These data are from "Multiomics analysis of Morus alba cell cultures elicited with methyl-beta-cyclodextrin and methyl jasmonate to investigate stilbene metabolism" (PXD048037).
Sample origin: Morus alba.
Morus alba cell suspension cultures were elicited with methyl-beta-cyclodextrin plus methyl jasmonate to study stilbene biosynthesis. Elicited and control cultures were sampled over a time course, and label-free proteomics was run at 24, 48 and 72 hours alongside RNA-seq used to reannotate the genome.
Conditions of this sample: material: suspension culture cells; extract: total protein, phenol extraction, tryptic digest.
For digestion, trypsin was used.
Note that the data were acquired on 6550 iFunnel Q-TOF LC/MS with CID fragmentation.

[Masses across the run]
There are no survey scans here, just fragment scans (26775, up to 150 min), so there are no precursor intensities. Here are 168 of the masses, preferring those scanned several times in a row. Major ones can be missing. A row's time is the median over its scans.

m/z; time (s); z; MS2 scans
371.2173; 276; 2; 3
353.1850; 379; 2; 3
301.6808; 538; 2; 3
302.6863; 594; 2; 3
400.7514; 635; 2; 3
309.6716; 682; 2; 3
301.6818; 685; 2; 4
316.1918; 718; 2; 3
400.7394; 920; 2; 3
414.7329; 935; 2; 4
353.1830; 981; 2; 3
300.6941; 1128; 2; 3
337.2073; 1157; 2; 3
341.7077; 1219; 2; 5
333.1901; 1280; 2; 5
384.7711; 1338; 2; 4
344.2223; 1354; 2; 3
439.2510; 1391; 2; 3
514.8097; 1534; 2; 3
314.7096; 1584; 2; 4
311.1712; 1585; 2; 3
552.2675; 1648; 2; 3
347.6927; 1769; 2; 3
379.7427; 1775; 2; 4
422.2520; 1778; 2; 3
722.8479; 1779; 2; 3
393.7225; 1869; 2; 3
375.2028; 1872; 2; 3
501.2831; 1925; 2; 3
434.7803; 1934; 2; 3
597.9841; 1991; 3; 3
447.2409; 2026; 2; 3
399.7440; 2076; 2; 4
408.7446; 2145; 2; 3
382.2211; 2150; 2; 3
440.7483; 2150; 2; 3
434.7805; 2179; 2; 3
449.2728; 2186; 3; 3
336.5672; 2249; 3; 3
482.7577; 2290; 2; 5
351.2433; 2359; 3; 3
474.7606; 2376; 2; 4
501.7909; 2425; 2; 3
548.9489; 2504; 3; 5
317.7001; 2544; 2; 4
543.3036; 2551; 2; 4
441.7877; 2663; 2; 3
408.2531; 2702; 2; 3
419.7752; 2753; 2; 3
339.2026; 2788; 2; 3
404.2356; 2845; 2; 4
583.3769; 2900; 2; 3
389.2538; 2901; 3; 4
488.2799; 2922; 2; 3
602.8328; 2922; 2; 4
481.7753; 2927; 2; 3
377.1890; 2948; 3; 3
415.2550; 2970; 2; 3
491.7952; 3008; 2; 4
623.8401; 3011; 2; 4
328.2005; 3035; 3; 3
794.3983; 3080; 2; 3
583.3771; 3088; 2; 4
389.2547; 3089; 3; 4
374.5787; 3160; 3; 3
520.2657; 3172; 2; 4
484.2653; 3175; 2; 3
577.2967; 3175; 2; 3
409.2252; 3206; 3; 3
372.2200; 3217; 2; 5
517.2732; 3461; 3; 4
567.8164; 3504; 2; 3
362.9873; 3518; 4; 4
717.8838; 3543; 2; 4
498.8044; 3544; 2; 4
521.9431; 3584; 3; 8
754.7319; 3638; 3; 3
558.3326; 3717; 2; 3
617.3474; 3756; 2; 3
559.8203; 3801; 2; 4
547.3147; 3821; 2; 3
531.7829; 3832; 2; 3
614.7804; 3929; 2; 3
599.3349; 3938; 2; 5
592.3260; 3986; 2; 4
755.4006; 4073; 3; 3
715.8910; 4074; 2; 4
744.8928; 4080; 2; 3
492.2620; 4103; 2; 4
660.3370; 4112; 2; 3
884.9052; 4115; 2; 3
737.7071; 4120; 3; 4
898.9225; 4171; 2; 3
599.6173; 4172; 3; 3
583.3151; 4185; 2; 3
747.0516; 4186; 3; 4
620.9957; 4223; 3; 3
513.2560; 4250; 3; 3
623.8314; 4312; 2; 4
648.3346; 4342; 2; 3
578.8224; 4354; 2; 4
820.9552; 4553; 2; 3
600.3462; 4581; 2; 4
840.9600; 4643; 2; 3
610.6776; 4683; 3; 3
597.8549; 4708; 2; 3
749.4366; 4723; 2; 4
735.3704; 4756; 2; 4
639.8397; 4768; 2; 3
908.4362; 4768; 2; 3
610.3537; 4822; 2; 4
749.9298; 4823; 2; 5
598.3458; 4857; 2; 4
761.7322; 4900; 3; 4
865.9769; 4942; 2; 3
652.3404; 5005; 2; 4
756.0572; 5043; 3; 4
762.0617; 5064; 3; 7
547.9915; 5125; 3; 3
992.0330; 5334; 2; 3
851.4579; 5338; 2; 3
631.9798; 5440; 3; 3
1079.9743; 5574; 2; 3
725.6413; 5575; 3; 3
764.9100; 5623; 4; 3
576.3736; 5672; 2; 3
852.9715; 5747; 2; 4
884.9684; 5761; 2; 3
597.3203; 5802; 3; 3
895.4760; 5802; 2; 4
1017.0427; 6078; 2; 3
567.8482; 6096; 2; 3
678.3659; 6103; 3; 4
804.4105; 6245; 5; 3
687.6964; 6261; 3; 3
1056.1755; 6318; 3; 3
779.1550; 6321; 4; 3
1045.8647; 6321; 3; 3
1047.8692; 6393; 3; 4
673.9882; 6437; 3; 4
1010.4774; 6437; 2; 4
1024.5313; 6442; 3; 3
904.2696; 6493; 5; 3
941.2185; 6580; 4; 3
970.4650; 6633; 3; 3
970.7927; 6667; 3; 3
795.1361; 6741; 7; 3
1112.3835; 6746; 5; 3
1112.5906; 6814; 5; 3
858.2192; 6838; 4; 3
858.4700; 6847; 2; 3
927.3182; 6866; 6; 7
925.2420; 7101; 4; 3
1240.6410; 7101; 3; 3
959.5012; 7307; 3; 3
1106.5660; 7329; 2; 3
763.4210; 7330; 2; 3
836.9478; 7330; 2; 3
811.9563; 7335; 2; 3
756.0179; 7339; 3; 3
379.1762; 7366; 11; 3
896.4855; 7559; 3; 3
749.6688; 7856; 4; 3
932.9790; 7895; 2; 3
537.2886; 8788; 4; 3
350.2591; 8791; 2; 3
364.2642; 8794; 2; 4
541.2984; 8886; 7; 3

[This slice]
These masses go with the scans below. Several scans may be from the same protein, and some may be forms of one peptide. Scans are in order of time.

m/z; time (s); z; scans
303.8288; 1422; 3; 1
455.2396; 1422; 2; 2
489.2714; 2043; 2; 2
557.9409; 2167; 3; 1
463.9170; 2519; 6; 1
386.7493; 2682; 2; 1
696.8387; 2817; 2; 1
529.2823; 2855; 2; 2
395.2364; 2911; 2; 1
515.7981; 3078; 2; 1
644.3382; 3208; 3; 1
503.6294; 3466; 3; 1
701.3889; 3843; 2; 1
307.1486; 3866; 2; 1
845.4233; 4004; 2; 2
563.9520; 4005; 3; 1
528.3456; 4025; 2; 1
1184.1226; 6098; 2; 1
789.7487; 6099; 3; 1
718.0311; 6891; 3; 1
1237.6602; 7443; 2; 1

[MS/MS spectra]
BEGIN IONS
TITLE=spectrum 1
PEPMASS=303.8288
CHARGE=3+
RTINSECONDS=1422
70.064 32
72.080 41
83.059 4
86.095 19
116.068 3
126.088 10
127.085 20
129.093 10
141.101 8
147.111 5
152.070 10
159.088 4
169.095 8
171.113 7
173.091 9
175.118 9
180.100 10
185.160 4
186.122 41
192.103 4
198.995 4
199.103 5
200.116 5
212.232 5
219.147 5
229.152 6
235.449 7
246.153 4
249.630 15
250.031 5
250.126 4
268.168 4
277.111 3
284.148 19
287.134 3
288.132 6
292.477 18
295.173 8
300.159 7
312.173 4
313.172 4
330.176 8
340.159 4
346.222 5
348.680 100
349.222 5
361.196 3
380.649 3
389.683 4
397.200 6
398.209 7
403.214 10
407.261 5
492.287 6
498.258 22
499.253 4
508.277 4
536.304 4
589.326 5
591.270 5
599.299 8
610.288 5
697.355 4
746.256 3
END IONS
Assignments: 175.118 [y1], 312.173 [y2], 498.258 [y3], 249.630 [y3++], 599.299 [y4], 300.159 [y4++], 348.680 [y5++], 398.209 [y6++], 186.122 [a2], 288.132 [internal TW], 70.064 [imm(P)], 72.080 [imm(V)], 159.088 [imm(W)]
Proposed peptide: NVPTWHR
Estimated probability: 99%

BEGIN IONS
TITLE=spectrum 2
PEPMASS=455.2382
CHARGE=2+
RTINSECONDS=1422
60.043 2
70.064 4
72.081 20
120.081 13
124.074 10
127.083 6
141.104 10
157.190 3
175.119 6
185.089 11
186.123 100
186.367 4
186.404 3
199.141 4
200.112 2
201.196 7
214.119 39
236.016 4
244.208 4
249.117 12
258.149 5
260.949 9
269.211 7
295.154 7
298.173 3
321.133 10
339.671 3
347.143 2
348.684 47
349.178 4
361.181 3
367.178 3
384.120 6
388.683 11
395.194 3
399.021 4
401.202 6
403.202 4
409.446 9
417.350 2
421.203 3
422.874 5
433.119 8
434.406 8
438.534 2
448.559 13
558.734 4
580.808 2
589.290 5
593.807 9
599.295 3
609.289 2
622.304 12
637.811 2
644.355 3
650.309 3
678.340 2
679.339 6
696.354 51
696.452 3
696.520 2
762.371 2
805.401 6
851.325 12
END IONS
Same neutral mass as scan 1, at another charge and at about the same time. Recurring here: scan 1's y1, y4 and y5++.
Assignments: 175.119 [y1], 599.295 [y4], 696.354 [y5], 348.684 [y5++], 214.119 [b2], 295.154 [y2-NH3], 678.340 [y5-H2O], 679.339 [y5-NH3], 339.671 [y5-H2O++], 395.194 [b4-NH3], 186.123 [a2], 70.064 [imm(P)], 72.081 [imm(V)]
Proposed peptide: NVPTWHR
Estimated probability: 55%

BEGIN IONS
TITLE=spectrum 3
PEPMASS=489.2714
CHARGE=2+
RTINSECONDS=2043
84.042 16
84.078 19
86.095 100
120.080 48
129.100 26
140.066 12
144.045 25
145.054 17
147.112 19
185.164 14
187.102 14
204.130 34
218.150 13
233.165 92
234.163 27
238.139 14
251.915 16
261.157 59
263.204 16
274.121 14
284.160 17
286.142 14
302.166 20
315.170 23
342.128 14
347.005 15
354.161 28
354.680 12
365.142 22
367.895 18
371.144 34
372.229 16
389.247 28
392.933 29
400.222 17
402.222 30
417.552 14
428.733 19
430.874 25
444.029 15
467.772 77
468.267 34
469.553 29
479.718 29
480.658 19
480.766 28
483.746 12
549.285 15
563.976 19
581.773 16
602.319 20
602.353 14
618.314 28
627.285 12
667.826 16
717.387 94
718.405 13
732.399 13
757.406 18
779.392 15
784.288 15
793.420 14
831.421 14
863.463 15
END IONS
Assignments: -
Proposed peptide: none found

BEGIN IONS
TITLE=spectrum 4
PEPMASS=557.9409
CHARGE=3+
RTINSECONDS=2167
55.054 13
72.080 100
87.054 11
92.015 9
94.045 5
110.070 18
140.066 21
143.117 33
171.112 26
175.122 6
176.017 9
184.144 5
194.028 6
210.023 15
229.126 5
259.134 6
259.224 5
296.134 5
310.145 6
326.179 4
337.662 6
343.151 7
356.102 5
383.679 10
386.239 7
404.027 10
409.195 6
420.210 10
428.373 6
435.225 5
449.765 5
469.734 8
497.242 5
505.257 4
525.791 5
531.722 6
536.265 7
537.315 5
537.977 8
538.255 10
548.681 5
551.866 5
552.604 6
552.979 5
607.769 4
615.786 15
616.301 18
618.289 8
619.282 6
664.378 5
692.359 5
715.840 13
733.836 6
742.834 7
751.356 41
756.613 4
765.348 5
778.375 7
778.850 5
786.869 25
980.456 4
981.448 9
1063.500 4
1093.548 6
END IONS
Assignments: 175.122 [y1], 618.289 [y5], 765.348 [y6], 980.456 [y8], 1093.548 [y9], 615.786 [y10++], 715.840 [y12++], 751.356 [y13++], 786.869 [y14++], 171.112 [b2], 692.359 [b7], 229.126 [y2-NH3], 538.255 [y9-H2O++], 742.834 [y13-NH3++], 778.375 [y14-NH3++], 143.117 [a2], 664.378 [a7], 72.080 [imm(V)], 110.070 [imm(H)]
Proposed peptide: VAAAEHISQFNEEAR
Estimated probability: 99%

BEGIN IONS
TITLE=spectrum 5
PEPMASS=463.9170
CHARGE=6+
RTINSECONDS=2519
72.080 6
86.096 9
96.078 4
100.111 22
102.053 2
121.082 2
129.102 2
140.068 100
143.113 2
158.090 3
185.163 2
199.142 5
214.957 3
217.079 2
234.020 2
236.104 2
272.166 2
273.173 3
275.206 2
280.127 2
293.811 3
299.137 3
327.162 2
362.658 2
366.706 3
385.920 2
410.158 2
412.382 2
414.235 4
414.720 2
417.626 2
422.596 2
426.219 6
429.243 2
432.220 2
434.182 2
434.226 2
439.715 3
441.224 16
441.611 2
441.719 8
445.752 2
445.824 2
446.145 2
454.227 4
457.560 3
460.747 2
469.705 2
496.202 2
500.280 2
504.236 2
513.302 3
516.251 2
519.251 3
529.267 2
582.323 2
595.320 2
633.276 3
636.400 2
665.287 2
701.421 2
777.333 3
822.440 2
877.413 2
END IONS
Assignments: -
Proposed peptide: unidentified

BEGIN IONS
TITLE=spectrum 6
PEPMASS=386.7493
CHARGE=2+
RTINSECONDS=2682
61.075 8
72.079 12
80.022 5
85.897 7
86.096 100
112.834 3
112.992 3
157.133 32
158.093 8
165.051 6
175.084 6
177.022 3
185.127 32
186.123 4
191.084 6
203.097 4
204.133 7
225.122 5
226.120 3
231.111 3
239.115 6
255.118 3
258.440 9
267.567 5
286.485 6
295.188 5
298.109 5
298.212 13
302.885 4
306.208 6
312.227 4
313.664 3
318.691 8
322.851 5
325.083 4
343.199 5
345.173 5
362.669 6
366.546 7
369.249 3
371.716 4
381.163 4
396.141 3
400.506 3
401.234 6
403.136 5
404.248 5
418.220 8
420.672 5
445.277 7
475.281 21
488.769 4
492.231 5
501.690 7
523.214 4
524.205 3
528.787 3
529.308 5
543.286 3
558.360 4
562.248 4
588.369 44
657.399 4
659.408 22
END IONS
Assignments: 204.133 [y2], 404.248 [y4], 475.281 [y5], 588.369 [y6], 659.408 [y7], 185.127 [b2], 298.212 [b3], 369.249 [b4], 186.123 [y2-H2O], 157.133 [a2], 343.199 [internal ALAS], 86.096 [imm(L/I)]
Proposed peptide: LALASIGK
Estimated probability: 50%
Alternatives: LAIASIGK (50%)

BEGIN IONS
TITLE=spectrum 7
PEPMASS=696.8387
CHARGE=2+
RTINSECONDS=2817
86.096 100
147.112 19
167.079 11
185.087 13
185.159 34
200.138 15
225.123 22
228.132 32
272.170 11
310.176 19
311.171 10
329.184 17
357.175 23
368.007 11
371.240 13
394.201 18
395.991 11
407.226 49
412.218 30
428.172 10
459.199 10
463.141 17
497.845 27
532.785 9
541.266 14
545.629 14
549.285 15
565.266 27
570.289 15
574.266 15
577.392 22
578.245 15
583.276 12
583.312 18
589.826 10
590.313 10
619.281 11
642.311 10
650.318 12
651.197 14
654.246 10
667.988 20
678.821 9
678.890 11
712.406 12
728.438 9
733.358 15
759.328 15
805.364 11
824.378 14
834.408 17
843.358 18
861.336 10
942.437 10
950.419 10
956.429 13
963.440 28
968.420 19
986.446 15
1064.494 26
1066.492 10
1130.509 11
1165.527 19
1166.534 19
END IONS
Assignments: 147.112 [y1], 310.176 [y2], 407.226 [y3], 570.289 [y4], 733.358 [y5], 834.408 [y6], 963.440 [y7], 1064.494 [y8], 1165.527 [y9], 583.276 [y9++], 228.132 [b3], 329.184 [b4], 986.446 [b9], 574.266 [y9-H2O++], 311.171 [b4-H2O], 412.218 [b5-H2O], 541.266 [b6-H2O], 642.311 [b7-H2O], 805.364 [b8-H2O], 968.420 [b9-H2O], 200.138 [a3], 86.096 [imm(L/I)], 1166.534 [y9 M+1]
Proposed peptide: GGITTETYYPYK
Estimated probability: 99%

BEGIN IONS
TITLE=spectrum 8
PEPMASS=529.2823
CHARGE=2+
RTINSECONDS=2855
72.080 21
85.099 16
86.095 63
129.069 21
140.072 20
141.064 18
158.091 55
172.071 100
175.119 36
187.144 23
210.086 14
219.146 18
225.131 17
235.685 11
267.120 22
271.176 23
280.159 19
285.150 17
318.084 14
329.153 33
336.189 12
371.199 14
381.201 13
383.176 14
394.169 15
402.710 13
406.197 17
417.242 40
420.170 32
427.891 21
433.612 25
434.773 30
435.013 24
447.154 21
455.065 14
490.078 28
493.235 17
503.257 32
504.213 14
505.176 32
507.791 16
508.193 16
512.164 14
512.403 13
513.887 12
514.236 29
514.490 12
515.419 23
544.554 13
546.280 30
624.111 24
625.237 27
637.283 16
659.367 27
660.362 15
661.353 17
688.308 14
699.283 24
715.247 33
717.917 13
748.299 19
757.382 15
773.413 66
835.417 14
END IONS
Assignments: -
Proposed peptide: unidentified

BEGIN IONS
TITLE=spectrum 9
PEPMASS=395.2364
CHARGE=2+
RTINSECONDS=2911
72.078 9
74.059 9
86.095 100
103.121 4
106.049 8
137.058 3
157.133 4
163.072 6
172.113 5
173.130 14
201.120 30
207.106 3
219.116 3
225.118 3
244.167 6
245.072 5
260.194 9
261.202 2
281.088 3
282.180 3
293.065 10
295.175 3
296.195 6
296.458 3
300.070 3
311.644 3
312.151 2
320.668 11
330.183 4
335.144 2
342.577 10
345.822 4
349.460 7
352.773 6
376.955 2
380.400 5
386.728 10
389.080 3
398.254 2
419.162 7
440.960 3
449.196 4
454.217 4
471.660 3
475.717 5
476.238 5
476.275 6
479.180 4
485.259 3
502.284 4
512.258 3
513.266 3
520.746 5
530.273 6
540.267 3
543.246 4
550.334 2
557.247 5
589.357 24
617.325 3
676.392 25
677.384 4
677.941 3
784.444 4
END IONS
Assignments: 260.194 [y2], 476.275 [y4], 589.357 [y5], 676.392 [y6], 201.120 [b2], 530.273 [b5], 330.183 [y6-NH3++], 296.195 [b3-H2O], 173.130 [a2], 502.284 [a5], 386.728 [precursor-NH3++], 74.059 [imm(T)], 86.095 [imm(L/I)]
Proposed peptide: LSLTDIK
Estimated probability: 70%

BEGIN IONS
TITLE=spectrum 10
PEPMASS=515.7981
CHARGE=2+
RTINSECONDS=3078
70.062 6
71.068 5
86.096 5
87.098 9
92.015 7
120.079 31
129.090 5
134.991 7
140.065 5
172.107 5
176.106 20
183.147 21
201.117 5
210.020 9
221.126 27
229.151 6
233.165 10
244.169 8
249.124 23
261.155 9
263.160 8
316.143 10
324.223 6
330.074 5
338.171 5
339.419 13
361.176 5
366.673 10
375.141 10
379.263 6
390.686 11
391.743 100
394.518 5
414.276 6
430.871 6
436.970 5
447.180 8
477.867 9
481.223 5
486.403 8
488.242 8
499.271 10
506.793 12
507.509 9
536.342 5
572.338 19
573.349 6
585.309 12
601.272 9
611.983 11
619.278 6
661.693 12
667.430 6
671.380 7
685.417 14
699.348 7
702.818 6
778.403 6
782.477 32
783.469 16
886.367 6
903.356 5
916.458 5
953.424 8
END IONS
Assignments: 244.169 [y2], 685.417 [y6], 782.477 [y7], 391.743 [y7++], 249.124 [b2], 572.338 [b5], 221.126 [a2], 506.793 [precursor-H2O++], 70.062 [imm(P)], 86.096 [imm(L/I)], 120.079 [imm(F)]
Proposed peptide: FTPLLTNPK
Estimated probability: 85%

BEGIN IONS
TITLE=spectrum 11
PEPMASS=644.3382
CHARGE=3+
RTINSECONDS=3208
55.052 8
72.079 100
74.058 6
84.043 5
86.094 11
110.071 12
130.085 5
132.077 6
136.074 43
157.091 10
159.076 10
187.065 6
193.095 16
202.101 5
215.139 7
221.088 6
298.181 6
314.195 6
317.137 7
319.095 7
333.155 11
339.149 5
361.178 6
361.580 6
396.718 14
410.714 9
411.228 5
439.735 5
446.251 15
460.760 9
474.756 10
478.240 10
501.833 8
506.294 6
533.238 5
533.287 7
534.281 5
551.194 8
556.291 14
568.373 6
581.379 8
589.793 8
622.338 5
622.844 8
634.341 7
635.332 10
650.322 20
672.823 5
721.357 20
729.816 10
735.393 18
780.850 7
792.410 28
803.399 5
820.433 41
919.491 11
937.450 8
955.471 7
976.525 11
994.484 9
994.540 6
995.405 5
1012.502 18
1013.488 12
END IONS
Assignments: 533.287 [y5], 634.341 [y6], 735.393 [y7], 792.410 [y8], 955.471 [y9], 478.240 [y9++], 1012.502 [y10], 556.291 [y11++], 650.322 [b6], 721.357 [b7], 361.178 [b7++], 820.433 [b8], 410.714 [b8++], 919.491 [b9], 976.525 [b10], 130.085 [y1-NH3], 937.450 [y9-H2O], 994.484 [y10-H2O], 533.238 [b5-H2O], 803.399 [b8-NH3], 589.793 [b12-H2O++], 215.139 [a2], 159.076 [internal GT], 72.079 [imm(V)], 84.043 [imm(E-H2O)], 86.094 [imm(L/I)], 110.071 [imm(H)], 136.074 [imm(Y)]
Proposed peptide: ELNHGVAVVGYGTTLDGTK
Estimated probability: 99%

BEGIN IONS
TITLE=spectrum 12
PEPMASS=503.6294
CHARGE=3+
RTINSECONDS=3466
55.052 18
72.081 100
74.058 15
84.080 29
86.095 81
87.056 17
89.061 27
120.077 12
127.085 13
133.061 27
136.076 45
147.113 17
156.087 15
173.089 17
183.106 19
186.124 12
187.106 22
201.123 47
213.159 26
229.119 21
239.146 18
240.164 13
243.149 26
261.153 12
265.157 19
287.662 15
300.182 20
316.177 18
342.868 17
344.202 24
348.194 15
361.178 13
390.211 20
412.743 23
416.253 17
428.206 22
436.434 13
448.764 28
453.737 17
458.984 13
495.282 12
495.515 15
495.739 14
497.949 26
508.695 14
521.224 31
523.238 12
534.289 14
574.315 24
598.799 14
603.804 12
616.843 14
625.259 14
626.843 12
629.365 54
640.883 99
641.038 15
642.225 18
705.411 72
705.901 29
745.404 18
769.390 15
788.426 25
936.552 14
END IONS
Assignments: 147.113 [y1], 574.315 [y5], 287.662 [y5++], 344.202 [y6++], 640.883 [y11++], 705.411 [y12++], 229.119 [b2], 201.123 [a2], 497.949 [precursor-NH3+++], 72.081 [imm(V)], 84.080 [imm(K-NH3)], 86.095 [imm(L/I)], 87.056 [imm(N)]
Proposed peptide: VEVRPQLILNAEK
Estimated probability: 80%

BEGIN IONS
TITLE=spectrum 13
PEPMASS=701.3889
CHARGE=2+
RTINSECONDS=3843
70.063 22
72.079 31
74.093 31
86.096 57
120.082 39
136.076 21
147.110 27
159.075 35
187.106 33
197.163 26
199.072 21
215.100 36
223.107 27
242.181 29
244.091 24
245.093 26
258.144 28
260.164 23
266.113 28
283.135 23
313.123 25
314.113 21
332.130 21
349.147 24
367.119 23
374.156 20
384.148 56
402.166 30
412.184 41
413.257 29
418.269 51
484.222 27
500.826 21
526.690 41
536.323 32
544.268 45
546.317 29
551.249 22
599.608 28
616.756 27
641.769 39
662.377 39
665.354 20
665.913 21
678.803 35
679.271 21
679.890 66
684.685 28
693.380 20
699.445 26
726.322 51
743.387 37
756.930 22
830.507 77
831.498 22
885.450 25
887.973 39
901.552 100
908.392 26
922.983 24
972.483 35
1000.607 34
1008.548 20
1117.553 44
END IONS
Assignments: 147.110 [y1], 418.269 [y4], 546.317 [y5], 830.507 [y7], 901.552 [y8], 1000.607 [y9], 536.323 [y10++], 244.091 [b3], 402.166 [b5], 384.148 [b5-H2O], 258.144 [internal SAV], 72.079 [imm(V)], 86.096 [imm(L/I)]
Proposed peptide: GDASAVAK(carb)LQSAIK
Estimated probability: 90%

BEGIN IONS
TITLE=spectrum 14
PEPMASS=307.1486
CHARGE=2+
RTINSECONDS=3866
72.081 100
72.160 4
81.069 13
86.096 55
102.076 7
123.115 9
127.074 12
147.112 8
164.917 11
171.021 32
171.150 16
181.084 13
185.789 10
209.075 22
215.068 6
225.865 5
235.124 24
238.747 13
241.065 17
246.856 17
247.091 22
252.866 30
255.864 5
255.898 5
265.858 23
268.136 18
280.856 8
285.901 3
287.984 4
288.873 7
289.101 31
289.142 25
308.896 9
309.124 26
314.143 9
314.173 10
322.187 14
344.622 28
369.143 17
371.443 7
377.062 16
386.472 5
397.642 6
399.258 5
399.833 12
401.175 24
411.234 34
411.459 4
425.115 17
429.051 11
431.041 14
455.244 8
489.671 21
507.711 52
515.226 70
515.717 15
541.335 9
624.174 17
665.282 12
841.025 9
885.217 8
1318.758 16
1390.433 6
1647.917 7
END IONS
Assignments: -
Proposed peptide: no reliable match

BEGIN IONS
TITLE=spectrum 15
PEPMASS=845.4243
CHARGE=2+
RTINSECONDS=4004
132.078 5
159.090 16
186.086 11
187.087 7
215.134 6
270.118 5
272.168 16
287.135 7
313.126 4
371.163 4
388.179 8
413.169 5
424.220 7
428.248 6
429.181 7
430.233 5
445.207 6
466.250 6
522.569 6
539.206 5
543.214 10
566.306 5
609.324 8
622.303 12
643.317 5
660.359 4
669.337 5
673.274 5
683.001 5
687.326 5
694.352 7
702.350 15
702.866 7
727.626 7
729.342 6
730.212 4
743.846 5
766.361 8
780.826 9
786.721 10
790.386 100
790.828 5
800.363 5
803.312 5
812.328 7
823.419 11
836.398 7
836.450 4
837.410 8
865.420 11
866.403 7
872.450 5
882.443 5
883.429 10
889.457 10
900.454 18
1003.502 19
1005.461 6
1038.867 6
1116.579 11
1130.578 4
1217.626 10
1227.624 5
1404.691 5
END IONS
Assignments: 622.303 [y6], 790.386 [y8], 889.457 [y9], 1003.502 [y10], 1116.579 [y11], 1217.626 [y12], 609.324 [y12++], 702.350 [y13++], 186.086 [b2], 287.135 [b3], 900.454 [b8], 669.337 [b6-H2O], 882.443 [b8-H2O], 883.429 [b8-NH3], 428.248 [internal TLNV], 159.090 [imm(W)]
Proposed peptide: GQTWTLNVPAGTSMAR
Estimated probability: 99%

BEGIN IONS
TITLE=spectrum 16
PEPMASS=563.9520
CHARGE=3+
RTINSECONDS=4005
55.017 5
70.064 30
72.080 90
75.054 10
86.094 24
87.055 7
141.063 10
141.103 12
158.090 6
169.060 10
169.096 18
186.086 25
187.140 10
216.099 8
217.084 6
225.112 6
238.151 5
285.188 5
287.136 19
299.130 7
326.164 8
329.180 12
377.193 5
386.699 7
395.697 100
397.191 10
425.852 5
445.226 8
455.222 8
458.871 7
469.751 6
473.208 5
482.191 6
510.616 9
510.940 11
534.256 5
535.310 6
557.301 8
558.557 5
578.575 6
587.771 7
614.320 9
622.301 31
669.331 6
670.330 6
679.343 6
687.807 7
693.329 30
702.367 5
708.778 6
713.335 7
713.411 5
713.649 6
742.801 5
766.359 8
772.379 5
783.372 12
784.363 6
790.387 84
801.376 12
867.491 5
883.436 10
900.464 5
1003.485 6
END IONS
Same neutral mass as scan 15, at another charge and at about the same time. Recurring here: scan 15's b2, b3, b8, y6, y8, y10 and y13++.
Assignments: 377.193 [y3], 622.301 [y6], 693.329 [y7], 790.387 [y8], 395.697 [y8++], 445.226 [y9++], 1003.485 [y10], 702.367 [y13++], 186.086 [b2], 287.136 [b3], 473.208 [b4], 801.376 [b7], 900.464 [b8], 772.379 [y8-H2O], 386.699 [y8-H2O++], 169.060 [b2-NH3], 669.331 [b6-H2O], 670.330 [b6-NH3], 783.372 [b7-H2O], 784.363 [b7-NH3], 883.436 [b8-NH3], 158.090 [a2], 141.103 [internal PA-CO], 169.096 [internal PA], 329.180 [internal TLN], 70.064 [imm(P)], 72.080 [imm(V)], 86.094 [imm(L/I)], 87.055 [imm(N)]
Proposed peptide: GQTWTLNVPAGTSMAR
Estimated probability: 99%

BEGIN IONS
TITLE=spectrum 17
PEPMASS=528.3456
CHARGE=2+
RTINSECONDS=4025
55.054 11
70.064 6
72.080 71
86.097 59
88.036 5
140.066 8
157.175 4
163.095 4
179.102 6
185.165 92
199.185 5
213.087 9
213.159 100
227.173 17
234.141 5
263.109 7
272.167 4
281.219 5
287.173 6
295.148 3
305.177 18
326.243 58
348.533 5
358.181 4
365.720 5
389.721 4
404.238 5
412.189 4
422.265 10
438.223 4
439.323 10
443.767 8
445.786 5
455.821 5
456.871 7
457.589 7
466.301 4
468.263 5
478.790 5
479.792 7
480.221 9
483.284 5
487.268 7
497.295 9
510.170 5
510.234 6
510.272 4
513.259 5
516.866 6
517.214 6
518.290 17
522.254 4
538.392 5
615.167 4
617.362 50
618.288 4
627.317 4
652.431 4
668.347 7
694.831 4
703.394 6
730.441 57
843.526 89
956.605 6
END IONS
Assignments: 234.141 [y2], 305.177 [y3], 518.290 [y5], 617.362 [y6], 730.441 [y7], 365.720 [y7++], 843.526 [y8], 422.265 [y8++], 956.605 [y9], 213.159 [b2], 326.243 [b3], 439.323 [b4], 538.392 [b5], 652.431 [b6], 287.173 [y3-H2O], 185.165 [a2], 227.173 [internal LL], 72.080 [imm(V)], 86.097 [imm(L/I)]
Proposed peptide: VLLIVNVASK
Estimated probability: 99%

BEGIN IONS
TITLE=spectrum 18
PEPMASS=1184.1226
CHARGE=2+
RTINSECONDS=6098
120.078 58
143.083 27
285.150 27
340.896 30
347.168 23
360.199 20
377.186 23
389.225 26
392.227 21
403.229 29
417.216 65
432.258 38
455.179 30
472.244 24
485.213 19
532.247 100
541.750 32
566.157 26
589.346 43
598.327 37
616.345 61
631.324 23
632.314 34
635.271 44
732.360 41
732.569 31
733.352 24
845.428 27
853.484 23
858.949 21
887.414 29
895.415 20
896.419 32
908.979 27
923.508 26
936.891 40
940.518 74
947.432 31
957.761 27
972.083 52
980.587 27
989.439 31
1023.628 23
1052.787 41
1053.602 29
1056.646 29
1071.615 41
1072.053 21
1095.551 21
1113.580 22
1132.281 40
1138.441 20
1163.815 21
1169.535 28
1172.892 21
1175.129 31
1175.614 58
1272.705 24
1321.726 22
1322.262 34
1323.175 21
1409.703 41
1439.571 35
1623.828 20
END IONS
Assignments: 360.199 [y3], 417.216 [y4], 532.247 [y5], 631.324 [y6], 732.360 [y7], 895.415 [y8], 1095.551 [y10], 1409.703 [y13], 1623.828 [y15], 143.083 [b2], 347.168 [b4], 616.345 [b7], 1071.615 [b12], 1272.705 [b14], 598.327 [b7-H2O], 940.518 [b11-H2O], 1053.602 [b12-H2O], 1175.129 [precursor-H2O++], 1175.614 [precursor-NH3++], 120.078 [imm(F)]
Proposed peptide: AAFGLGVGATILNSSLYTVDGGQR
Estimated probability: 99%

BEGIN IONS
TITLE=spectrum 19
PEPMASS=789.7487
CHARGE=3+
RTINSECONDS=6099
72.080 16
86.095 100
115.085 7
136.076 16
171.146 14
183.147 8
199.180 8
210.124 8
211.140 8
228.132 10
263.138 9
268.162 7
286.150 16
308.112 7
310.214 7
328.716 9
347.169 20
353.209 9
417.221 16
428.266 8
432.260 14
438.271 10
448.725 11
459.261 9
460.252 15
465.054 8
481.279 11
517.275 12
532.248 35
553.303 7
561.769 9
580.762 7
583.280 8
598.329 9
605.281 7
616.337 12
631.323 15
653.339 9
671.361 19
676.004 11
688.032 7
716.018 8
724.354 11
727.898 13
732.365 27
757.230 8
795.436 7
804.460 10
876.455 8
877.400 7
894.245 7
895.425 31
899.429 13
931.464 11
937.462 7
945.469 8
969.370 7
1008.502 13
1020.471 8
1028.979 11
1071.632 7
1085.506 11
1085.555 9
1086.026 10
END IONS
Same neutral mass as scan 18, in a different charge state and at about the same time. Recurring here: scan 18's b4, b7, b12, y4, y5, y6, y7 and y8.
Assignments: 417.221 [y4], 532.248 [y5], 631.323 [y6], 732.365 [y7], 895.425 [y8], 1008.502 [y9], 876.455 [y17++], 347.169 [b4], 460.252 [b5], 517.275 [b6], 616.337 [b7], 1071.632 [b12], 286.150 [y2-NH3], 877.400 [y8-H2O], 583.280 [y11-NH3++], 598.329 [b7-H2O], 115.085 [a2], 432.260 [a5], 228.132 [internal LN], 72.080 [imm(V)], 86.095 [imm(L/I)], 136.076 [imm(Y)]
Proposed peptide: AAFGLGVGATILNSSLYTVDGGQR
Estimated probability: 90%

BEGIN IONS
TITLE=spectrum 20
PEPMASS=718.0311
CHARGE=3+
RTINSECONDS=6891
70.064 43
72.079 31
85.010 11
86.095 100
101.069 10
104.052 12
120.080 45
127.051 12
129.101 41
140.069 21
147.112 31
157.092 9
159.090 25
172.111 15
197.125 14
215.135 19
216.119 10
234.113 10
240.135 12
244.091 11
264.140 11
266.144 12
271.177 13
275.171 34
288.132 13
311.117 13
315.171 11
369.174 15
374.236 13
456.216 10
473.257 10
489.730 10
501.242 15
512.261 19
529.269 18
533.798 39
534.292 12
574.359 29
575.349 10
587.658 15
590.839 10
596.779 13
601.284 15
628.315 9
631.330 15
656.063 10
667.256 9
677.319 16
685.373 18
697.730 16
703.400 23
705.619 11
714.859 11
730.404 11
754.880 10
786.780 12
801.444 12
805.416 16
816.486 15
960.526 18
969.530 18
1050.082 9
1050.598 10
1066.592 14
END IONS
Assignments: 147.112 [y1], 275.171 [y2], 374.236 [y3], 574.359 [y5], 703.400 [y6], 816.486 [y7], 960.526 [y9], 315.171 [b4], 501.242 [b5], 685.373 [b7], 129.101 [y1-H2O], 127.051 [b2-H2O], 240.135 [b3-H2O], 72.079 [imm(V)], 86.095 [imm(L/I)], 104.052 [imm(M)], 120.080 [imm(F)], 159.090 [imm(W)]
Proposed peptide: GSLGWAIDMNFGSLESLVQK
Estimated probability: 99%

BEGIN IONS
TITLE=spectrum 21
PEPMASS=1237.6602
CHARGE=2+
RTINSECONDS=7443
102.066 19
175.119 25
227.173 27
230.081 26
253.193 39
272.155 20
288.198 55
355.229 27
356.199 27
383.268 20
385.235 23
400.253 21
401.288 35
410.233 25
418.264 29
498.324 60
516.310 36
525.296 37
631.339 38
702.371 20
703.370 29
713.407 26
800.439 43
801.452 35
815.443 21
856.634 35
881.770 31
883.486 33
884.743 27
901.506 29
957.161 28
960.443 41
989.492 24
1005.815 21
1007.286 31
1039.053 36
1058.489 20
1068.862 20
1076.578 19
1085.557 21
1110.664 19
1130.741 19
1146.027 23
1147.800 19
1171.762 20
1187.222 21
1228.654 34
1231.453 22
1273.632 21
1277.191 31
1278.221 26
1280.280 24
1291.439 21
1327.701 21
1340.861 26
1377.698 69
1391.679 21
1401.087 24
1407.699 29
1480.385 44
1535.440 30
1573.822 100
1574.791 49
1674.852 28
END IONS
Assignments: 175.119 [y1], 288.198 [y2], 401.288 [y3], 516.310 [y4], 631.339 [y5], 702.371 [y6], 815.443 [y7], 1076.578 [y9], 1377.698 [y12], 1573.822 [y14], 1674.852 [y15], 227.173 [b2], 498.324 [b5], 713.407 [b7], 800.439 [b8], 901.506 [b9], 1327.701 [b13], 883.486 [b9-H2O], 1228.654 [precursor-H2O++]
Proposed peptide: LLTAVSQSTPVTEAFNLADDILR
Estimated probability: 99%

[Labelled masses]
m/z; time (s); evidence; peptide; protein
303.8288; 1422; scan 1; NVPTWHR; GTP-binding nuclear protein (W9RXL6)
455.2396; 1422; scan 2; NVPTWHR (uncertain); GTP-binding nuclear protein (W9RXL6), if the peptide is right
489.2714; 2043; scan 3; unassigned; -
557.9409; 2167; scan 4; VAAAEHISQFNEEAR; WD-40 repeat-containing protein MSI4 (W9QS57)
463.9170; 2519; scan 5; unassigned; -
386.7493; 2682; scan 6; LALASIGK (I or L uncertain); PAL1
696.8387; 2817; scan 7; GGITTETYYPYK; Vignain (W9RJW0)
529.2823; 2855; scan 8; unassigned; -
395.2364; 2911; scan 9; LSLTDIK (uncertain); 60S ribosomal protein L14-2 (W9RES9), if the peptide is right
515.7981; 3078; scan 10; FTPLLTNPK; Aspartic proteinase nepenthesin-1 (W9R017)
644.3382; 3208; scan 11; ELNHGVAVVGYGTTLDGTK; Vignain (W9RJW0)
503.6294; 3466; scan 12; VEVRPQLILNAEK (uncertain); glucuronokinase (W9S8V0), if the peptide is right
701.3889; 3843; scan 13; GDASAVAK(carb)LQSAIK; Superoxide dismutase (W9RUJ9)
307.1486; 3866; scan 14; unassigned; -
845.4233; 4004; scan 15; GQTWTLNVPAGTSMAR; Osmotin (V5XVK5)
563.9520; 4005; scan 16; GQTWTLNVPAGTSMAR; Osmotin (V5XVK5)
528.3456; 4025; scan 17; VLLIVNVASK; Glutathione peroxidase (W9RT74)
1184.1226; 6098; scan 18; AAFGLGVGATILNSSLYTVDGGQR; Prohibitin (W9S8G3)
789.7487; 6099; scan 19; AAFGLGVGATILNSSLYTVDGGQR; Prohibitin (W9S8G3)
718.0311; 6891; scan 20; GSLGWAIDMNFGSLESLVQK; Superoxide dismutase (W9RUJ9)
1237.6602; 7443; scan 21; LLTAVSQSTPVTEAFNLADDILR; Cell division protein FtsZ-2-2-like protein (W9RNX7)

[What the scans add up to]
- Scans 7 and 11: 2 peptides of Vignain (L484_018940, W9RJW0, Morus notabilis). These scans cover residues 207-218 and 285-303 of its 362 residues.
- Scans 13 and 20: 2 peptides of Superoxide dismutase (L484_011225, W9RUJ9, Morus notabilis). These scans cover residues 80-93 and 122-141 of its 232 residues.